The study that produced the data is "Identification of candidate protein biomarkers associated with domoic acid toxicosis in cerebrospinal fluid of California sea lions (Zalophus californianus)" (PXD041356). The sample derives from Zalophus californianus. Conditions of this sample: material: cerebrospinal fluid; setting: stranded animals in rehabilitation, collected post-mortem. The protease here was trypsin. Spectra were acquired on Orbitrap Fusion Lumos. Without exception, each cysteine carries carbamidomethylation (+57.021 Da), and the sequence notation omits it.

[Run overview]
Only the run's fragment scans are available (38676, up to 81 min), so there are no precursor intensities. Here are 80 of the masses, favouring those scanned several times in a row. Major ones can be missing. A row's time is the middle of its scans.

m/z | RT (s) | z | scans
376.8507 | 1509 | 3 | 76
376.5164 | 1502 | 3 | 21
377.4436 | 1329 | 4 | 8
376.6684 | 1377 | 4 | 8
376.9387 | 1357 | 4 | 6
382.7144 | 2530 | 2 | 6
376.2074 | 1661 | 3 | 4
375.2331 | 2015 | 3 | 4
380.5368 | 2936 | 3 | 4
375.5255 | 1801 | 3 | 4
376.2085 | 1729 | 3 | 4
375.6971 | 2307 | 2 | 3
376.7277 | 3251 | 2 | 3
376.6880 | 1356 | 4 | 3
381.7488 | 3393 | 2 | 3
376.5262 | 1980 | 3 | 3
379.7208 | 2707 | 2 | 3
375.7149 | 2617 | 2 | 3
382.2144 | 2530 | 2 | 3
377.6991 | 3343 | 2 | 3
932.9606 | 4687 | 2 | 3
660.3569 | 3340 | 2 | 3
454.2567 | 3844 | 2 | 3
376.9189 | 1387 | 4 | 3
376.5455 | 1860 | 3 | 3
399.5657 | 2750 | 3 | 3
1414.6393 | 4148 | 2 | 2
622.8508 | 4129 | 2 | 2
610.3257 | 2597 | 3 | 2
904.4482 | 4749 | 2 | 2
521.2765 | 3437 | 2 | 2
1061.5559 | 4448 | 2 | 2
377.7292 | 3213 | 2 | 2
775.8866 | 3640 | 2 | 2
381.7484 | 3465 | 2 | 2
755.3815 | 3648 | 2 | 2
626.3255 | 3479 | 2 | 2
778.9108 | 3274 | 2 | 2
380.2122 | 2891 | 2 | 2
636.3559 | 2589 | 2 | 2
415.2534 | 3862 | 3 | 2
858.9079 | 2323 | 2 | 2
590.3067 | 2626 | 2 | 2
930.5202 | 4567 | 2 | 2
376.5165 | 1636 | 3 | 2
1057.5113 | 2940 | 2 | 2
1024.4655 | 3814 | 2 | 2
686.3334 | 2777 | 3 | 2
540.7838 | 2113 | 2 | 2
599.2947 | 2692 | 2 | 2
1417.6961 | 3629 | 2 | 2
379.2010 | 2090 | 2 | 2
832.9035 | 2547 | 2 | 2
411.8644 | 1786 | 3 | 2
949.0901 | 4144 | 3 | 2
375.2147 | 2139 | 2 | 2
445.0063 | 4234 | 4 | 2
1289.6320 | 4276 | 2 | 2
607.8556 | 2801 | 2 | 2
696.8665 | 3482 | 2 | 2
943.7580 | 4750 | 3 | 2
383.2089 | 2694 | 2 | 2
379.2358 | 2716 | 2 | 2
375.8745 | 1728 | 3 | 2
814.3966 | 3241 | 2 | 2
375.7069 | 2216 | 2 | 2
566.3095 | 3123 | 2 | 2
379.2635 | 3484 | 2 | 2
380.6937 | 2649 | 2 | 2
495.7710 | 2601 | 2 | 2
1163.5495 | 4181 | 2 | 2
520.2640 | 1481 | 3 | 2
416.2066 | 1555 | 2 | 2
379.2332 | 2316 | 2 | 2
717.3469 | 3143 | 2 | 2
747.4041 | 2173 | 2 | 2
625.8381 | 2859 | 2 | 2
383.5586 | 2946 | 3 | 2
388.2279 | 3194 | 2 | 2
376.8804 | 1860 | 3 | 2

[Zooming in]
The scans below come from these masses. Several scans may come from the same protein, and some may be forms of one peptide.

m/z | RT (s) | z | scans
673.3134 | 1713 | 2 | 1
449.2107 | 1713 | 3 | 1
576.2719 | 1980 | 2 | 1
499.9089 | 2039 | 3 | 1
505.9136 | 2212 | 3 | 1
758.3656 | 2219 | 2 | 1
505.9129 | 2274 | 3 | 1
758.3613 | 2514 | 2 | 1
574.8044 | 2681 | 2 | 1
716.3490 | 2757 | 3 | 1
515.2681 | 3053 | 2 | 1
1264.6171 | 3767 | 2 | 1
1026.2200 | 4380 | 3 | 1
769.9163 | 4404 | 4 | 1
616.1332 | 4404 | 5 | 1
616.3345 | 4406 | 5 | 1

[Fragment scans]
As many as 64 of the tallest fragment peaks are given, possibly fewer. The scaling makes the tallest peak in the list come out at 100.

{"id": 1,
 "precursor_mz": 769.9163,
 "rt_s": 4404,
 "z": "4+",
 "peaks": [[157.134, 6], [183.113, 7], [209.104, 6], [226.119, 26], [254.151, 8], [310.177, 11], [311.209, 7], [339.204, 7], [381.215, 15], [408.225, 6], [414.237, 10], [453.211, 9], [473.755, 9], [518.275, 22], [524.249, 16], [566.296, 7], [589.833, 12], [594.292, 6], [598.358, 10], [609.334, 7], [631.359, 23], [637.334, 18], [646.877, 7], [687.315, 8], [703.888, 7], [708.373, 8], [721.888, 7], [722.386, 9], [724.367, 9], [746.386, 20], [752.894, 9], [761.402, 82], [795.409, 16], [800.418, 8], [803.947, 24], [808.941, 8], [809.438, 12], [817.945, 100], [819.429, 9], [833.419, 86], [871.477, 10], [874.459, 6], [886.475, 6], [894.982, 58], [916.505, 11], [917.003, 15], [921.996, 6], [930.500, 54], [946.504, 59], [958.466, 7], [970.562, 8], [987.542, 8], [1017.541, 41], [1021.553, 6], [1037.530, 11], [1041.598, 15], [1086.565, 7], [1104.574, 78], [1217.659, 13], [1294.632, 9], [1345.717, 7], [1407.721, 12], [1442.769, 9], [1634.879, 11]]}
Sequence: KVADALTTAVAHIDDLPGALSALSDLHAYK (secure)
Protein: Hemoglobin subunit alpha (HBA1, A0A6J2EM93) (or a close relative)
Fragment matches:
b16 2+	817.945
y7	833.419
b15 2+	761.402
y10	1104.574
y8	946.504
b18 2+	894.982
b19 2+	930.500
y9	1017.541
int PGA	226.119
y5	631.359
y4	518.275
y6	746.386
y3	381.215
b11	1041.598
y11	1217.659
b16-NH3 2+	809.438
b12 2+	589.833
b16	1634.879
y2	310.177
b4	414.237
b6	598.358
y8 2+	473.755
b15-NH3 2+	752.894
y14 2+ iso1	722.386
int SDLH	453.211
y14	1442.769
b16-H2O 2+	808.941
b10	970.562
b14 2+	703.888
y13	1345.717
y14 2+	721.888
y11 2+	609.334
int LPGA	339.204
y10-H2O	1086.565
b21-H2O 2+	1021.553
int AH	209.104
b18-NH3 2+	886.475
b19-NH3 2+	921.996

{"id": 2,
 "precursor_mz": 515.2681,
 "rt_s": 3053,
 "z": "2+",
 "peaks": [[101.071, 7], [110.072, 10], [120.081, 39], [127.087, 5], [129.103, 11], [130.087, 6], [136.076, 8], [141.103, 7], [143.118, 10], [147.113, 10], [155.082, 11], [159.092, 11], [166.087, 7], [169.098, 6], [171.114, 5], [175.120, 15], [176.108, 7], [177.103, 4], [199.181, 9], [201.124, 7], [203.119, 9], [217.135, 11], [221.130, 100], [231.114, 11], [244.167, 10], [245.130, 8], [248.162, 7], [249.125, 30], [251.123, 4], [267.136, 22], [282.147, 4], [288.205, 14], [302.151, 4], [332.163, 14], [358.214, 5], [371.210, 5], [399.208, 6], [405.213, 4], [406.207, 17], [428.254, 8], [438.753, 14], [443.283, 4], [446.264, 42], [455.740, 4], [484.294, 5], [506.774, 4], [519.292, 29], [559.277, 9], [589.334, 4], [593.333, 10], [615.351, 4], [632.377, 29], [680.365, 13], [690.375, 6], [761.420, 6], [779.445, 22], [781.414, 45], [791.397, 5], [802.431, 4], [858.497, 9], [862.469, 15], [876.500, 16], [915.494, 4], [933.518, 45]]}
Sequence: TFTSFPTTK (secure)
Protein: Hemoglobin subunit alpha (HBA1, A0A6J2EM93) (or a close relative)
Fragment matches:
a2	221.130
y7	781.414
y4	446.264
immonium F	120.081
b2	249.125
b3-H2O	332.163
y6	680.365
y1-H2O	129.103
int FP-CO	217.135
b2-H2O	231.114
y5	593.333
y1	147.113
int FP	245.130
y4-H2O	428.254
y2	248.162
y1-NH3	130.087
y8-H2O 2+	455.740

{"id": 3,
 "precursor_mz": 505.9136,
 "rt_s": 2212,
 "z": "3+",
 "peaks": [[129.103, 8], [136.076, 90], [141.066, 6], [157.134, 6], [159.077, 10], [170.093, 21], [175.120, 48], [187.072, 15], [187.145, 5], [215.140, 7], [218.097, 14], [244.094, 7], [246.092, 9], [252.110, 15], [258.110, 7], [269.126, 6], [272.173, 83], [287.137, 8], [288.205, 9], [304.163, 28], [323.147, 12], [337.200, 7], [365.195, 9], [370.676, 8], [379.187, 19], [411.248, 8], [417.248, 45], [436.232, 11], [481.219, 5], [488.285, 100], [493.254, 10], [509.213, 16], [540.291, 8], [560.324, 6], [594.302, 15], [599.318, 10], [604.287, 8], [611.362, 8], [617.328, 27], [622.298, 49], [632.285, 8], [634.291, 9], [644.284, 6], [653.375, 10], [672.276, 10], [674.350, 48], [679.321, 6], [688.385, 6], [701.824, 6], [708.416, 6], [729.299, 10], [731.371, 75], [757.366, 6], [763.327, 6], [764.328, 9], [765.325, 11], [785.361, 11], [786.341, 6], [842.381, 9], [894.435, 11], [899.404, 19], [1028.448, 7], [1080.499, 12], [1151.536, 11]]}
Sequence: LGGHAGEYGGEALER (secure)
Protein: Hemoglobin subunit alpha (HBA1, A0A6J2EM93) (or a close relative)
Fragment matches:
y4	488.285
immonium Y	136.076
y7	731.371
b7	622.298
y6	674.350
y1	175.120
y3	417.248
y2	304.163
y5	617.328
b10	899.404
a7	594.302
int GE	187.072
int GGH	252.110
int GGHA	323.147
y10	1080.499
y8	894.435
b5	436.232
y11	1151.536
b8	785.361
y5-H2O	599.318
int GE-CO	159.077
b6	493.254
b9	842.381
b4	365.195
y2-NH3	287.137
b7-H2O	604.287
a4	337.200
int GGE	244.094
int AGE	258.110
b11	1028.448
y14 2+	701.824
a8	757.366

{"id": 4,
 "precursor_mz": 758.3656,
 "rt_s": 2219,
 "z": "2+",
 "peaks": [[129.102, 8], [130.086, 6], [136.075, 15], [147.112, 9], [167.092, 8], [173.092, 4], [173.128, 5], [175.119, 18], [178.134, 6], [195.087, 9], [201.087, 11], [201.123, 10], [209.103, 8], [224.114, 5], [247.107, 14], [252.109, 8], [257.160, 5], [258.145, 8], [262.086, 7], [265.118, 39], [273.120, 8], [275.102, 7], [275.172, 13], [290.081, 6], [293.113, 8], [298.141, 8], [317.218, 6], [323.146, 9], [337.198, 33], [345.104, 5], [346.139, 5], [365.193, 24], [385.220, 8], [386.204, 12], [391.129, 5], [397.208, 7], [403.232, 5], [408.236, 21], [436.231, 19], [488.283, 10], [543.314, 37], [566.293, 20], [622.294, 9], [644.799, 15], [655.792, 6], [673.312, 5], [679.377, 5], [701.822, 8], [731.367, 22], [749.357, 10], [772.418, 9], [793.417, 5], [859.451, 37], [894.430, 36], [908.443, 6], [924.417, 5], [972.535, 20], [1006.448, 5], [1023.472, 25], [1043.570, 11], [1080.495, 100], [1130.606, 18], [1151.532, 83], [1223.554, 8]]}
Same neutral mass as scan 3, at another charge and at about the same time. Recurring here: scan 3's b7, y1, y4, y7, y8, y10, y11 and y14 2+.
Sequence: LGGHAGEYGGEALER (secure)
Protein: Hemoglobin subunit alpha (HBA1, A0A6J2EM93) (or a close relative)
Fragment matches:
y10	1080.495
y11	1151.532
int EY-CO	265.118
y8	894.430
a4	337.198
y9	1023.472
b4	365.193
y7	731.367
a5	408.236
b5	436.231
y1	175.119
y12 2+	644.799
immonium Y	136.075
int EA	201.087
y4	488.283
p-H2O 2+	749.357
int GGHA	323.146
int GH	195.087
b7	622.294
int GH-CO	167.092
y14 2+	701.822
int EY	293.113
int GGH	252.109
int HA	209.103
int EY-H2O	275.102
y9-NH3	1006.448
y13 2+	673.312
int EA-CO	173.092
Looks chimeric with: LSGQSAISTQPEAVK (2+, m/z 758.41): y1 147.112, b2 201.123, b3 258.145, y3 317.218, b4 386.204, y5 543.314, y7 772.418, y8 859.451, y9 972.535, y10 1043.570, y11 1130.606

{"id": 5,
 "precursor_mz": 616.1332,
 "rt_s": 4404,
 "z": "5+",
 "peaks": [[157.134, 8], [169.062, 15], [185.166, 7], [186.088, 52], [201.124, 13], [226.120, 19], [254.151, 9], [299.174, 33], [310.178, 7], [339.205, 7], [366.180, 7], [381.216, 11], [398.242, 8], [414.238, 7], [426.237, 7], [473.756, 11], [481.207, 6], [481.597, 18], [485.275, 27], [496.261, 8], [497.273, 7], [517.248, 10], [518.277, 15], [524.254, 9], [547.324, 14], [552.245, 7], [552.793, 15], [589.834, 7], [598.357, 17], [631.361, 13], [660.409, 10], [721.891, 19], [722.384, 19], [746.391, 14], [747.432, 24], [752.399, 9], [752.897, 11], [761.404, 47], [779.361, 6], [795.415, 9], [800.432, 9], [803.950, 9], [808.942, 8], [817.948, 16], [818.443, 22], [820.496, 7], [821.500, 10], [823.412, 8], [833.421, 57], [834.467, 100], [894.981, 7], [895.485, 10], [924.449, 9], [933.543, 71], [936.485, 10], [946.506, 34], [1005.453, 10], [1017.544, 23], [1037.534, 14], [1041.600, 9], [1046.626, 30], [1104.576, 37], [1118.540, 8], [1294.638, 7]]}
Same neutral mass as scan 1, at another charge and at about the same time. The peaks in common include that scan's y5, y6, y7, y8, y8 2+, y9, y10 and y14 2+.
Sequence: KVADALTTAVAHIDDLPGALSALSDLHAYK (secure)
Protein: Hemoglobin subunit alpha (HBA1, A0A6J2EM93) (or a close relative)
Fragment matches:
y7	833.421
b15 2+	761.404
y10	1104.576
y8	946.506
b5	485.275
y9	1017.544
b16 2+ iso1	818.443
int PGA	226.120
y14 2+	721.891
y14 3+	481.597
b6	598.357
b16 2+	817.948
y4	518.277
y10 2+	552.793
y6	746.391
int LS	201.124
y5	631.361
b15-NH3 2+	752.897
y3	381.216
y8 2+	473.756
b18 2+ iso1	895.485
b15-H2O 2+	752.399
b11	1041.600
b16-H2O 2+	808.942
int LPGA	339.205
y2	310.178
b12 2+	589.834
b4	414.238
int PGALS	426.237
b18 2+	894.981
int HID	366.180
int PGALSA	497.273
int HIDD	481.207

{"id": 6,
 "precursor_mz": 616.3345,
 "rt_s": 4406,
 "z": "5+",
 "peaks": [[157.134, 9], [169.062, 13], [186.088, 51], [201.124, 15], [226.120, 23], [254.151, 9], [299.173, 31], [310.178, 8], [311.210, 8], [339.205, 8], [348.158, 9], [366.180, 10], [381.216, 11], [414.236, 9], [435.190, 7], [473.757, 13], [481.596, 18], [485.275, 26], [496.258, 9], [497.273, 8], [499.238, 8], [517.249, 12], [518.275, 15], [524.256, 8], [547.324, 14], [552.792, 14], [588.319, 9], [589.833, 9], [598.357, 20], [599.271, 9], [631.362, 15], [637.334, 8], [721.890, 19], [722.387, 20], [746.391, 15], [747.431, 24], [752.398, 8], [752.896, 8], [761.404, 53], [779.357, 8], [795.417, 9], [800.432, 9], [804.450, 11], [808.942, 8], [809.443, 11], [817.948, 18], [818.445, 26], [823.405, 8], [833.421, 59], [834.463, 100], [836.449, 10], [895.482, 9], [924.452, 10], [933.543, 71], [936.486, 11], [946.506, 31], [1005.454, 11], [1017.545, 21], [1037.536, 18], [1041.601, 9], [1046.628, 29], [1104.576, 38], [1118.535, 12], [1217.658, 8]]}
Sequence: KVADALTTAVAHIDDLPGALSALSDLHAYK with an M+1 precursor (secure)
Protein: Hemoglobin subunit alpha (HBA1, A0A6J2EM93) (or a close relative)
Fragment matches:
y7	833.421
b15 2+	761.404
y10	1104.576
y8	946.506
b16 2+ iso1	818.445
b5	485.275
int PGA	226.120
y9	1017.545
y14 2+ iso1	722.387
b6	598.357
y14 2+	721.890
y14 3+	481.596
b16 2+	817.948
y6	746.391
y4	518.275
int LS	201.124
y5	631.362
y10 2+	552.792
y8 2+	473.757
y3	381.216
b16-H2O 2+ iso1	809.443
int HID	366.180
b4	414.236
b12 2+	589.833
b11	1041.601
y11	1217.658
int LPGA	339.205
int PGALSA	497.273
b15-NH3 2+	752.896
y2	310.178
b15-H2O 2+	752.398
b16-H2O 2+	808.942

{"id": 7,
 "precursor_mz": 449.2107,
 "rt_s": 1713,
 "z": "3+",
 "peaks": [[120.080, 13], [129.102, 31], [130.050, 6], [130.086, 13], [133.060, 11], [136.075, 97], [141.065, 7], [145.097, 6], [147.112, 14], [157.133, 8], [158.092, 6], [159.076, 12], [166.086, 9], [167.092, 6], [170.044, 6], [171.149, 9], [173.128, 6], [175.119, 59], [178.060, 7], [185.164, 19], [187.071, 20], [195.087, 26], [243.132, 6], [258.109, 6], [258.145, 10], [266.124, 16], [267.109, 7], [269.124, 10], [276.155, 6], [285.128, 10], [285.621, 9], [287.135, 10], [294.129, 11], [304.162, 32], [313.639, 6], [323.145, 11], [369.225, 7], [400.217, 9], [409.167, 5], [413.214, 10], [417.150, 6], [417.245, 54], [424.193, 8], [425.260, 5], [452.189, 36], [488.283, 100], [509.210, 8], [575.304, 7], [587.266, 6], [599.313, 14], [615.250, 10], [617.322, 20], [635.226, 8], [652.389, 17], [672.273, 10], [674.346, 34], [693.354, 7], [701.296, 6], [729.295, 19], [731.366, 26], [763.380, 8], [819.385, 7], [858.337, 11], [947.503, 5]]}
Compared with scan 4, the neutral mass is about 170.11 Da lighter. Shared peaks include that scan's y1, y4 and y7. Shifted by that mass: scan 4's b4 to 195.087 (b2 here), b5 to 266.124 (b3 here), b7 to 452.189 (b5 here).
Sequence: GHAGEYGGEALER (secure)
Protein: Hemoglobin subunit alpha (HBA1, A0A6J2EM93) (or a close relative)
Fragment matches:
y4	488.283
immonium Y	136.075
y1	175.119
y3	417.245
b5	452.189
y6	674.346
y2	304.162
b2	195.087
y7	731.366
y5	617.322
int GE	187.071
b8	729.295
b3	266.124
y5-H2O	599.313
int GE-CO	159.076
b4	323.145
b9	858.337
b6	615.250
y2-NH3	287.135
b7	672.273
y3-NH3	400.217
a5	424.193
int AGE	258.109
a8	701.296
a2	167.092
y1-NH3	158.092
int LE	243.132

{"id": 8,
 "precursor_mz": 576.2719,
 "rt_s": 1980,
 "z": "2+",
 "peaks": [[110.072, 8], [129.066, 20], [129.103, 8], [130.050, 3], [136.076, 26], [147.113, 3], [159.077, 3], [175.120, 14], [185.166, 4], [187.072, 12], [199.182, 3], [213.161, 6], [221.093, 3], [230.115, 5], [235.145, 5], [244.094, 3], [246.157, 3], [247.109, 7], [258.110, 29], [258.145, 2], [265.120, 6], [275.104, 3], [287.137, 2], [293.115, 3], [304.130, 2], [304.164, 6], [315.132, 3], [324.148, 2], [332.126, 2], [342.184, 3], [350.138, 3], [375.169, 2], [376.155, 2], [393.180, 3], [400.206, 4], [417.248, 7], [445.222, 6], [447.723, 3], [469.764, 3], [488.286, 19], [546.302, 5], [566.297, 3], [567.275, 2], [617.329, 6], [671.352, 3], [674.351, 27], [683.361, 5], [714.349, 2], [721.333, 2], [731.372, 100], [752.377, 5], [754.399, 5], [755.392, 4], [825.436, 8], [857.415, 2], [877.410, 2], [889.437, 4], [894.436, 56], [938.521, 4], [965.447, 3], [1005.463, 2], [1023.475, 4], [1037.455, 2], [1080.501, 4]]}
Relative to scan 7, the neutral mass is about 194.08 Da lighter. Recurring here: that scan's y1, y2, y3, y4, y5, y6 and y7. Shifted by that mass: that scan's b4 to 129.066 (b2 here), b5 to 258.110 (b3 here).
Sequence: AGEYGGEALER (secure)
Protein: Hemoglobin subunit alpha (HBA1, A0A6J2EM93) (or a close relative)
Fragment matches:
y7	731.372
y8	894.436
b3	258.110
y6	674.351
immonium Y	136.076
b2	129.066
y4	488.286
y1	175.120
int GE	187.072
y3	417.248
y5	617.329
y2	304.164
int EY-CO	265.120
a3	230.115
y10	1080.501
y9	1023.475
int EY	293.115
int GGEA	315.132
y8 2+	447.723
int GEY	350.138
int YG	221.093
int GGE	244.094
int EY-H2O	275.104
int GE-CO	159.077
y8-NH3	877.410
y7-NH3	714.349
y2-NH3	287.137
y9-H2O	1005.463
int GEY-H2O	332.126

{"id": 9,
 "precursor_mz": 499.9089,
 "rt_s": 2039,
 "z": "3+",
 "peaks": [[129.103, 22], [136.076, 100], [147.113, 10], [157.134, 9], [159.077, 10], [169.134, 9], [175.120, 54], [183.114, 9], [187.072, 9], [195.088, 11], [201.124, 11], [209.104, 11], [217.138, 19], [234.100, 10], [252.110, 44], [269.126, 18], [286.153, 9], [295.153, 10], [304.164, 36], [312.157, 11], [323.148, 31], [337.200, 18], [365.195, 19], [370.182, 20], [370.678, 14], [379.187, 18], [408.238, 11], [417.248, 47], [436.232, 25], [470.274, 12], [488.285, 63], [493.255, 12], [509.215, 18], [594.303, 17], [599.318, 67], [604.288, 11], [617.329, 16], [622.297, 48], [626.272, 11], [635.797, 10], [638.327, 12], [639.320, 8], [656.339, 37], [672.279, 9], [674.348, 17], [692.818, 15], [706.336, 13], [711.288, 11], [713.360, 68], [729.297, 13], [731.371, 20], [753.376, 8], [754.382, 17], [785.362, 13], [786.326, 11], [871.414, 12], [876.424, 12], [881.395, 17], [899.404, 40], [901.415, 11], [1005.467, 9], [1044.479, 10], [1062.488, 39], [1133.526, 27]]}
Compared with scan 4, the neutral mass is about 18.01 Da lighter. The peaks in common include that scan's b4, b5, b7, y1 and y4. Shifted by that mass: scan 4's y7 to 713.360, y8 to 876.424, y9 to 1005.467, y10 to 1062.488, y11 to 1133.526.
Sequence: LGGHAGEYGGE(-18.01)ALER (favoured)
Protein: Hemoglobin subunit alpha (HBA1, A0A6J2EM93) (or a close relative), if the peptide is right
Fragment matches:
immonium Y	136.076
y7	713.360
y5	599.318
y4	488.285
y1	175.120
b7	622.297
y3	417.248
int GGH	252.110
b10	899.404
y10	1062.488
y6	656.339
y2	304.164
int GGHA	323.148
y11	1133.526
b5	436.232
b4	365.195
a4	337.200
a7	594.303
b10-H2O	881.395
y14 2+	692.818
b8	785.362
b6	493.255
y8	876.424
y6-H2O	638.327
a10	871.414
y4-H2O	470.274
int HA	209.104
a5	408.238
int GH	195.088
b7-H2O	604.288
y10-H2O	1044.479
y12 2+	635.797
int GE-CO	159.077
y9	1005.467
y2-H2O	286.153
int GE	187.072

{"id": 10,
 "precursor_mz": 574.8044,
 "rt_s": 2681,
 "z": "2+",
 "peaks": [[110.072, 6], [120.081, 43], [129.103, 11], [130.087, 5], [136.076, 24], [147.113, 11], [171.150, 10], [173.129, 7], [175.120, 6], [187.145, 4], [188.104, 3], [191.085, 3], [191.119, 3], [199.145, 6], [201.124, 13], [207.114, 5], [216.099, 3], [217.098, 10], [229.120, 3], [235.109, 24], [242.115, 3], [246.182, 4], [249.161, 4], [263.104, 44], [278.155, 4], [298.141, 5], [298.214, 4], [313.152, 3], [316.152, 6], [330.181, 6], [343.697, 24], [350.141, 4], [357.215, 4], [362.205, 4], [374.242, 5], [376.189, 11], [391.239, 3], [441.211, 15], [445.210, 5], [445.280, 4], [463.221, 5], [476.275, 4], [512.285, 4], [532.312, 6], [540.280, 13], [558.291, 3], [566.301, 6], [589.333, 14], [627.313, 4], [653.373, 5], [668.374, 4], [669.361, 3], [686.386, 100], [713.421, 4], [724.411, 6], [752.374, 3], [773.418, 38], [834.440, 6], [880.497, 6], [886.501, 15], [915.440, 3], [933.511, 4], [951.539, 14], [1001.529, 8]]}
Sequence: FDLSPGSAQVK (secure)
Protein: Hemoglobin subunit alpha (HBA1, A0A6J2EM93) (or a close relative)
Fragment matches:
y7	686.386
b2	263.104
immonium F	120.081
y8	773.418
y7 2+	343.697
a2	235.109
y9	886.501
int PGSAQ	441.211
y6	589.333
int LS	201.124
int PGSAQV	540.280
y1	147.113
b3	376.189
y1-H2O	129.103
y10	1001.529
int LS-CO	173.129
y5	532.312
int DLS	316.152
b4	463.221
y1-NH3	130.087
int DLS-H2O	298.141
b4-H2O	445.210
y3	374.242
y4	445.280
y7-H2O	668.374
y3-NH3	357.215
y2	246.182
int PGSA	313.152
int GSA	216.099
y7-NH3	669.361
int SPG	242.115
int DL	229.120

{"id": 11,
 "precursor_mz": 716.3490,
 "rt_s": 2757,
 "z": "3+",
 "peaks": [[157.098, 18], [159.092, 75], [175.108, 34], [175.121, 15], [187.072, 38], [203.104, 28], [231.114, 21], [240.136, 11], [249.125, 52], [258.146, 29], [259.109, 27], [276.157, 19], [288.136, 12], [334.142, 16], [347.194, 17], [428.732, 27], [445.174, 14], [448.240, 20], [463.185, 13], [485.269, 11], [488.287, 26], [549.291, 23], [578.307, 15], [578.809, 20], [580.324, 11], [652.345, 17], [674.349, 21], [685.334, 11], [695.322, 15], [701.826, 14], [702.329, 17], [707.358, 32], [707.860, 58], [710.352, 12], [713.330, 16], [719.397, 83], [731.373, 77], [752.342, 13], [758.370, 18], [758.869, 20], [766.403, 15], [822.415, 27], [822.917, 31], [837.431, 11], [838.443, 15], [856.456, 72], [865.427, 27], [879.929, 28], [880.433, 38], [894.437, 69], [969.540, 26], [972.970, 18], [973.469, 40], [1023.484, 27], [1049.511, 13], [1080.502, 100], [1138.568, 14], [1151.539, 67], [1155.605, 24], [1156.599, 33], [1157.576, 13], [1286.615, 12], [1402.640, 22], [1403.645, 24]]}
Relative to scan 3, the neutral mass is about 631.31 Da heavier. Shared peaks include scan 3's y1, y4, y6, y7, y8, y10, y11 and y14 2+.
Sequence: TTWDKLGGHAGEYGGEALER (secure)
Protein: Hemoglobin subunit alpha (HBA1, A0A6J2EM93) (or a close relative)
Fragment matches:
y10	1080.502
y7	731.373
immonium W	159.092
y8	894.437
y11	1151.539
y18 2+ iso1	973.469
y17 2+ iso1	880.433
a2	175.108
y16 2+ iso1	822.917
b2	203.104
y17 2+	879.929
y9	1023.484
y16 2+	822.415
y4	488.287
y14 iso1	1403.645
y14	1402.640
y6	674.349
y15 2+ iso1	758.869
y15 2+	758.370
y18 2+	972.970
y14 2+ iso1	702.329
y1	175.121
y14 2+	701.826

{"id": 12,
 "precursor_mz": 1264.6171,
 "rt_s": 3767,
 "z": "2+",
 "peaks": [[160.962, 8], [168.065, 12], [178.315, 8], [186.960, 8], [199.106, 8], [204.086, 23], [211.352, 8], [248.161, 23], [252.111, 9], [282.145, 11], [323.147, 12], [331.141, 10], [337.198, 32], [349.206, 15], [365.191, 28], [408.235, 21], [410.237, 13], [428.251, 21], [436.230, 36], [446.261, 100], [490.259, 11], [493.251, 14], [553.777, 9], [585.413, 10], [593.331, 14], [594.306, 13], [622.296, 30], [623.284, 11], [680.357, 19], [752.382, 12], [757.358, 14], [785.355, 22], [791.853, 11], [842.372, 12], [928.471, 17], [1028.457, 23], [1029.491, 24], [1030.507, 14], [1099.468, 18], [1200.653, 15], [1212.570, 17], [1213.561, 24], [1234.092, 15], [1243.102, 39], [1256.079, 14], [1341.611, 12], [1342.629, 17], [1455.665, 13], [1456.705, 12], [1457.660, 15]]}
Sequence: LGGHAGEYGGEALERTFTSFPTTK with an M+2 precursor (probable)
Protein: Hemoglobin subunit alpha (HBA1, A0A6J2EM93) (or a close relative)
Fragment matches:
y4	446.261
b5	436.230
a4	337.198
b7	622.296
b4	365.191
y2	248.161
b11	1028.457
b8	785.355
a5	408.235
y4-H2O	428.251
y6	680.357
b12	1099.468
y8	928.471
b13	1212.570
y3	349.206
y5	593.331
b6	493.251
a8	757.358
b14	1341.611
int GGHA	323.147
b9	842.372
int GGH	252.111
int PT	199.106

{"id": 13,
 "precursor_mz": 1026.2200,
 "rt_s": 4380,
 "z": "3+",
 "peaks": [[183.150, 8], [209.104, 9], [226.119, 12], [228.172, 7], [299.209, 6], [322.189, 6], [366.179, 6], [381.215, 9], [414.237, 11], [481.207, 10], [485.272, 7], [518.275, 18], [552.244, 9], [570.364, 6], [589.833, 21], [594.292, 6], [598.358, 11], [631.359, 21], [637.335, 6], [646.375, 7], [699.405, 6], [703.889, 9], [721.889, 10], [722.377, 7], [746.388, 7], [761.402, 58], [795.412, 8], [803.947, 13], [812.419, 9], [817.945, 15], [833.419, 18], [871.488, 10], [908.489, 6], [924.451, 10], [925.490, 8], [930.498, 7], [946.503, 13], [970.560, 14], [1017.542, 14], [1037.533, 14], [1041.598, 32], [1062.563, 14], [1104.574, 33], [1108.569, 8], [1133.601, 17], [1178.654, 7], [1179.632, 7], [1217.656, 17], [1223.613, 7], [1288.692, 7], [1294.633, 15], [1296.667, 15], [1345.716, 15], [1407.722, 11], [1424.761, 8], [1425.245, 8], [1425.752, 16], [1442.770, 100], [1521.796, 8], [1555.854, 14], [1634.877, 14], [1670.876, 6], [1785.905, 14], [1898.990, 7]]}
The same neutral mass as scan 1, at another charge and at about the same time. Recurring here: that scan's y7, y8, y9, y10, y11, y13, y14 and y14 2+.
Sequence: KVADALTTAVAHIDDLPGALSALSDLHAYK (secure)
Protein: Hemoglobin subunit alpha (HBA1, A0A6J2EM93) (or a close relative)
Fragment matches:
y14	1442.770
b15 2+	761.402
y10	1104.574
b11	1041.598
y5	631.359
b12 2+	589.833
y4	518.275
y7	833.419
y11	1217.656
y14-NH3	1425.752
y13	1345.716
b16 2+	817.945
y17	1785.905
b16	1634.877
y9	1017.542
y15	1555.854
b10	970.560
y8	946.503
int PGA	226.119
b4	414.237
b6	598.358
b9	871.488
int HIDD	481.207
y14 2+	721.889
y3	381.215
b14 2+	703.889
int AH	209.104
b15	1521.796
y14-H2O	1424.761
y28 2+	1425.245
y18	1898.990
b12	1178.654
b19 2+	930.498
y12	1288.692
b13 2+	646.375
y6	746.388
b2	228.172
b5	485.272
int AHI	322.189
b3	299.209
y16	1670.876
b7	699.405
int HID	366.179
a6	570.364

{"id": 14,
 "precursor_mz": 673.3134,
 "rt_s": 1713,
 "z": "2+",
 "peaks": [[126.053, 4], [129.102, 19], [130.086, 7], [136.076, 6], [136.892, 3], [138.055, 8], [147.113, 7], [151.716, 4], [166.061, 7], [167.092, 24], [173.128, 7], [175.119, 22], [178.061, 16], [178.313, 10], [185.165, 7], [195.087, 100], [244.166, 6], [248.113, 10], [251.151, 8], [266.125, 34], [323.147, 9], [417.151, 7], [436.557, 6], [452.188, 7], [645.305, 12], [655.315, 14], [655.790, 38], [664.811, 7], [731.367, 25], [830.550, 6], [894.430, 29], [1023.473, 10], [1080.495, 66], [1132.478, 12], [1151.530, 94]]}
The same neutral mass as scan 7, at another charge and at about the same time. Recurring here: that scan's b2, b3, b4, b5, y1 and y7.
Sequence: GHAGEYGGEALER (secure)
Protein: Hemoglobin subunit alpha (HBA1, A0A6J2EM93) (or a close relative)
Fragment matches:
b2	195.087
y11	1151.530
y10	1080.495
b3	266.125
y8	894.430
y7	731.367
a2	167.092
y1	175.119
y9	1023.473
b3-H2O	248.113
b4	323.147
b5	452.188
immonium Y	136.076

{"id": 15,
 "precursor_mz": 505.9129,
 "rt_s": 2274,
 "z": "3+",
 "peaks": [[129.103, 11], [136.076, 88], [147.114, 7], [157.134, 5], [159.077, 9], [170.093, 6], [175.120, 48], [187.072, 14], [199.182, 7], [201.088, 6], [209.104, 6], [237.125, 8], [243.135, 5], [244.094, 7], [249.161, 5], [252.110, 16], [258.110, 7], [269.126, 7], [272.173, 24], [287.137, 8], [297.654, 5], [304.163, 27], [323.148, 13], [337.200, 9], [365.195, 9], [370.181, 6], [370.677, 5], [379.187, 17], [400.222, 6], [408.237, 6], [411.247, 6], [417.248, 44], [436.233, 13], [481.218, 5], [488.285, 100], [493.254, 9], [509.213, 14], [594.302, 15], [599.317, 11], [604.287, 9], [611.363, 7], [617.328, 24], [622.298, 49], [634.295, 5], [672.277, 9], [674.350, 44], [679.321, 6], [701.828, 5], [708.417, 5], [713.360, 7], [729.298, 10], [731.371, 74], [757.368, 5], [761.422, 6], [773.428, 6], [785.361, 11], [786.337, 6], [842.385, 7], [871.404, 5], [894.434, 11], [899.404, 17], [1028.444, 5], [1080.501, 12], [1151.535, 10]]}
The same neutral mass as scan 4, in a different charge state. Recurring here: scan 4's b7, y1, y4, y7, y8, y10, y11 and y14 2+.
Sequence: LGGHAGEYGGEALER (secure)
Protein: Hemoglobin subunit alpha (HBA1, A0A6J2EM93) (or a close relative)
Fragment matches:
y4	488.285
immonium Y	136.076
y7	731.371
b7	622.298
y1	175.120
y3	417.248
y6	674.350
y2	304.163
y5	617.328
b10	899.404
int GGH	252.110
a7	594.302
int GE	187.072
b5	436.233
int GGHA	323.148
y10	1080.501
y8	894.434
b8	785.361
y5-H2O	599.317
y11	1151.535
b6	493.254
int GE-CO	159.077
b4	365.195
b7-H2O	604.287
a4	337.200
y2-NH3	287.137
b9	842.385
int GGE	244.094
y7-H2O	713.360
int AGE	258.110
y3-NH3	400.222
a5	408.237
int HA	209.104
int EA	201.088
b11	1028.444
y14 2+	701.828
a8	757.368
int LE	243.135

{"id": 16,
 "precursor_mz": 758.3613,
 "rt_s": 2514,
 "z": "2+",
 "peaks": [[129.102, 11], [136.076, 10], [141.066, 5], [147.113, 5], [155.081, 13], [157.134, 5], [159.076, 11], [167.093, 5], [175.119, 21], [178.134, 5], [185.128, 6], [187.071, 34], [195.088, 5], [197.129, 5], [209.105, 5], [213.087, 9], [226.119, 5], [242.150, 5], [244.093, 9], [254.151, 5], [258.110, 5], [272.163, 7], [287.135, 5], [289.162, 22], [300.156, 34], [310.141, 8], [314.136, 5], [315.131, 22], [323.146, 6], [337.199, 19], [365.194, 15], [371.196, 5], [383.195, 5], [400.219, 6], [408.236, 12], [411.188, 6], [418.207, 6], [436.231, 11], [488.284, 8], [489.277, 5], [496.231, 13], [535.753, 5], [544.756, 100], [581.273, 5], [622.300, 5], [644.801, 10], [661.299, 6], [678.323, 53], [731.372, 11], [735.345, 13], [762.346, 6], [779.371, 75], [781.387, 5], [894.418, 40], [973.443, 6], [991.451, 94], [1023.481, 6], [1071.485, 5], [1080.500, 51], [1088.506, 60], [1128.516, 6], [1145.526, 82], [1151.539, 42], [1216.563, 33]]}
Same precursor as scan 4, but 5 min later. Shared peaks include that scan's b7, y1, y4, y7, y9, y10, y11 and y12 2+.
Sequence: LGGHAGEYGGEALER (secure)
Protein: Hemoglobin subunit alpha (HBA1, A0A6J2EM93) (or a close relative)
Fragment matches:
y10	1080.500
y11	1151.539
int GGEA	315.131
y1	175.119
a4	337.199
b4	365.194
a5	408.236
b5	436.231
y7	731.372
immonium Y	136.076
y12 2+	644.801
int GGE	244.093
y4	488.284
y3-NH3	400.219
y9	1023.481
int GGHA	323.146
b7	622.300
y2-NH3	287.135
int AGE	258.110
Looks chimeric with: GEIAGPPDTPYEGGR (2+, m/z 758.36): b2 187.071, y3 289.162, b3 300.156, b4 371.196, y4 418.207, y5 581.273, y6 678.323, y7 779.371, y9 991.451, y10 1088.506, y11 1145.526, y12 1216.563

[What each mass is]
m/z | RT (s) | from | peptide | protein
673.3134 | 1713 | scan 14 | GHAGEYGGEALER | HBA1 (or a close relative)
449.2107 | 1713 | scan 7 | GHAGEYGGEALER | HBA1 (or a close relative)
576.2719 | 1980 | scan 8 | AGEYGGEALER | HBA1 (or a close relative)
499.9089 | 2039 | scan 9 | LGGHAGEYGGE(-18.01)ALER (uncertain) | HBA1 (or a close relative), if the peptide is right
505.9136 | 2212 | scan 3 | LGGHAGEYGGEALER | HBA1 (or a close relative)
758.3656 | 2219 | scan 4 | LGGHAGEYGGEALER | HBA1 (or a close relative)
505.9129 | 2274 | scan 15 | LGGHAGEYGGEALER | HBA1 (or a close relative)
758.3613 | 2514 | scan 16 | LGGHAGEYGGEALER | HBA1 (or a close relative)
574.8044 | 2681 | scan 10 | FDLSPGSAQVK | HBA1 (or a close relative)
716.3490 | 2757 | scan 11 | TTWDKLGGHAGEYGGEALER | HBA1 (or a close relative)
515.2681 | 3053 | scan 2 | TFTSFPTTK | HBA1 (or a close relative)
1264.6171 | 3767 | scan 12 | LGGHAGEYGGEALERTFTSFPTTK with an M+2 precursor | HBA1 (or a close relative)
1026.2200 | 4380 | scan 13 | KVADALTTAVAHIDDLPGALSALSDLHAYK | HBA1 (or a close relative)
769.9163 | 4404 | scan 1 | KVADALTTAVAHIDDLPGALSALSDLHAYK | HBA1 (or a close relative)
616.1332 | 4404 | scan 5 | KVADALTTAVAHIDDLPGALSALSDLHAYK | HBA1 (or a close relative)
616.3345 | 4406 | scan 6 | KVADALTTAVAHIDDLPGALSALSDLHAYK with an M+1 precursor | HBA1 (or a close relative)

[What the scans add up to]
- Scans 1, 2, 3, 4, 5, 6, 7, 8, 10, 11, 12, 13, 14, 15 and 16: 8 peptides of Hemoglobin subunit alpha (HBA1, A0A6J2EM93). These scans cover residues 13-41, 47-57 and 62-91 of its 142 residues. Scan 9 may belong here too.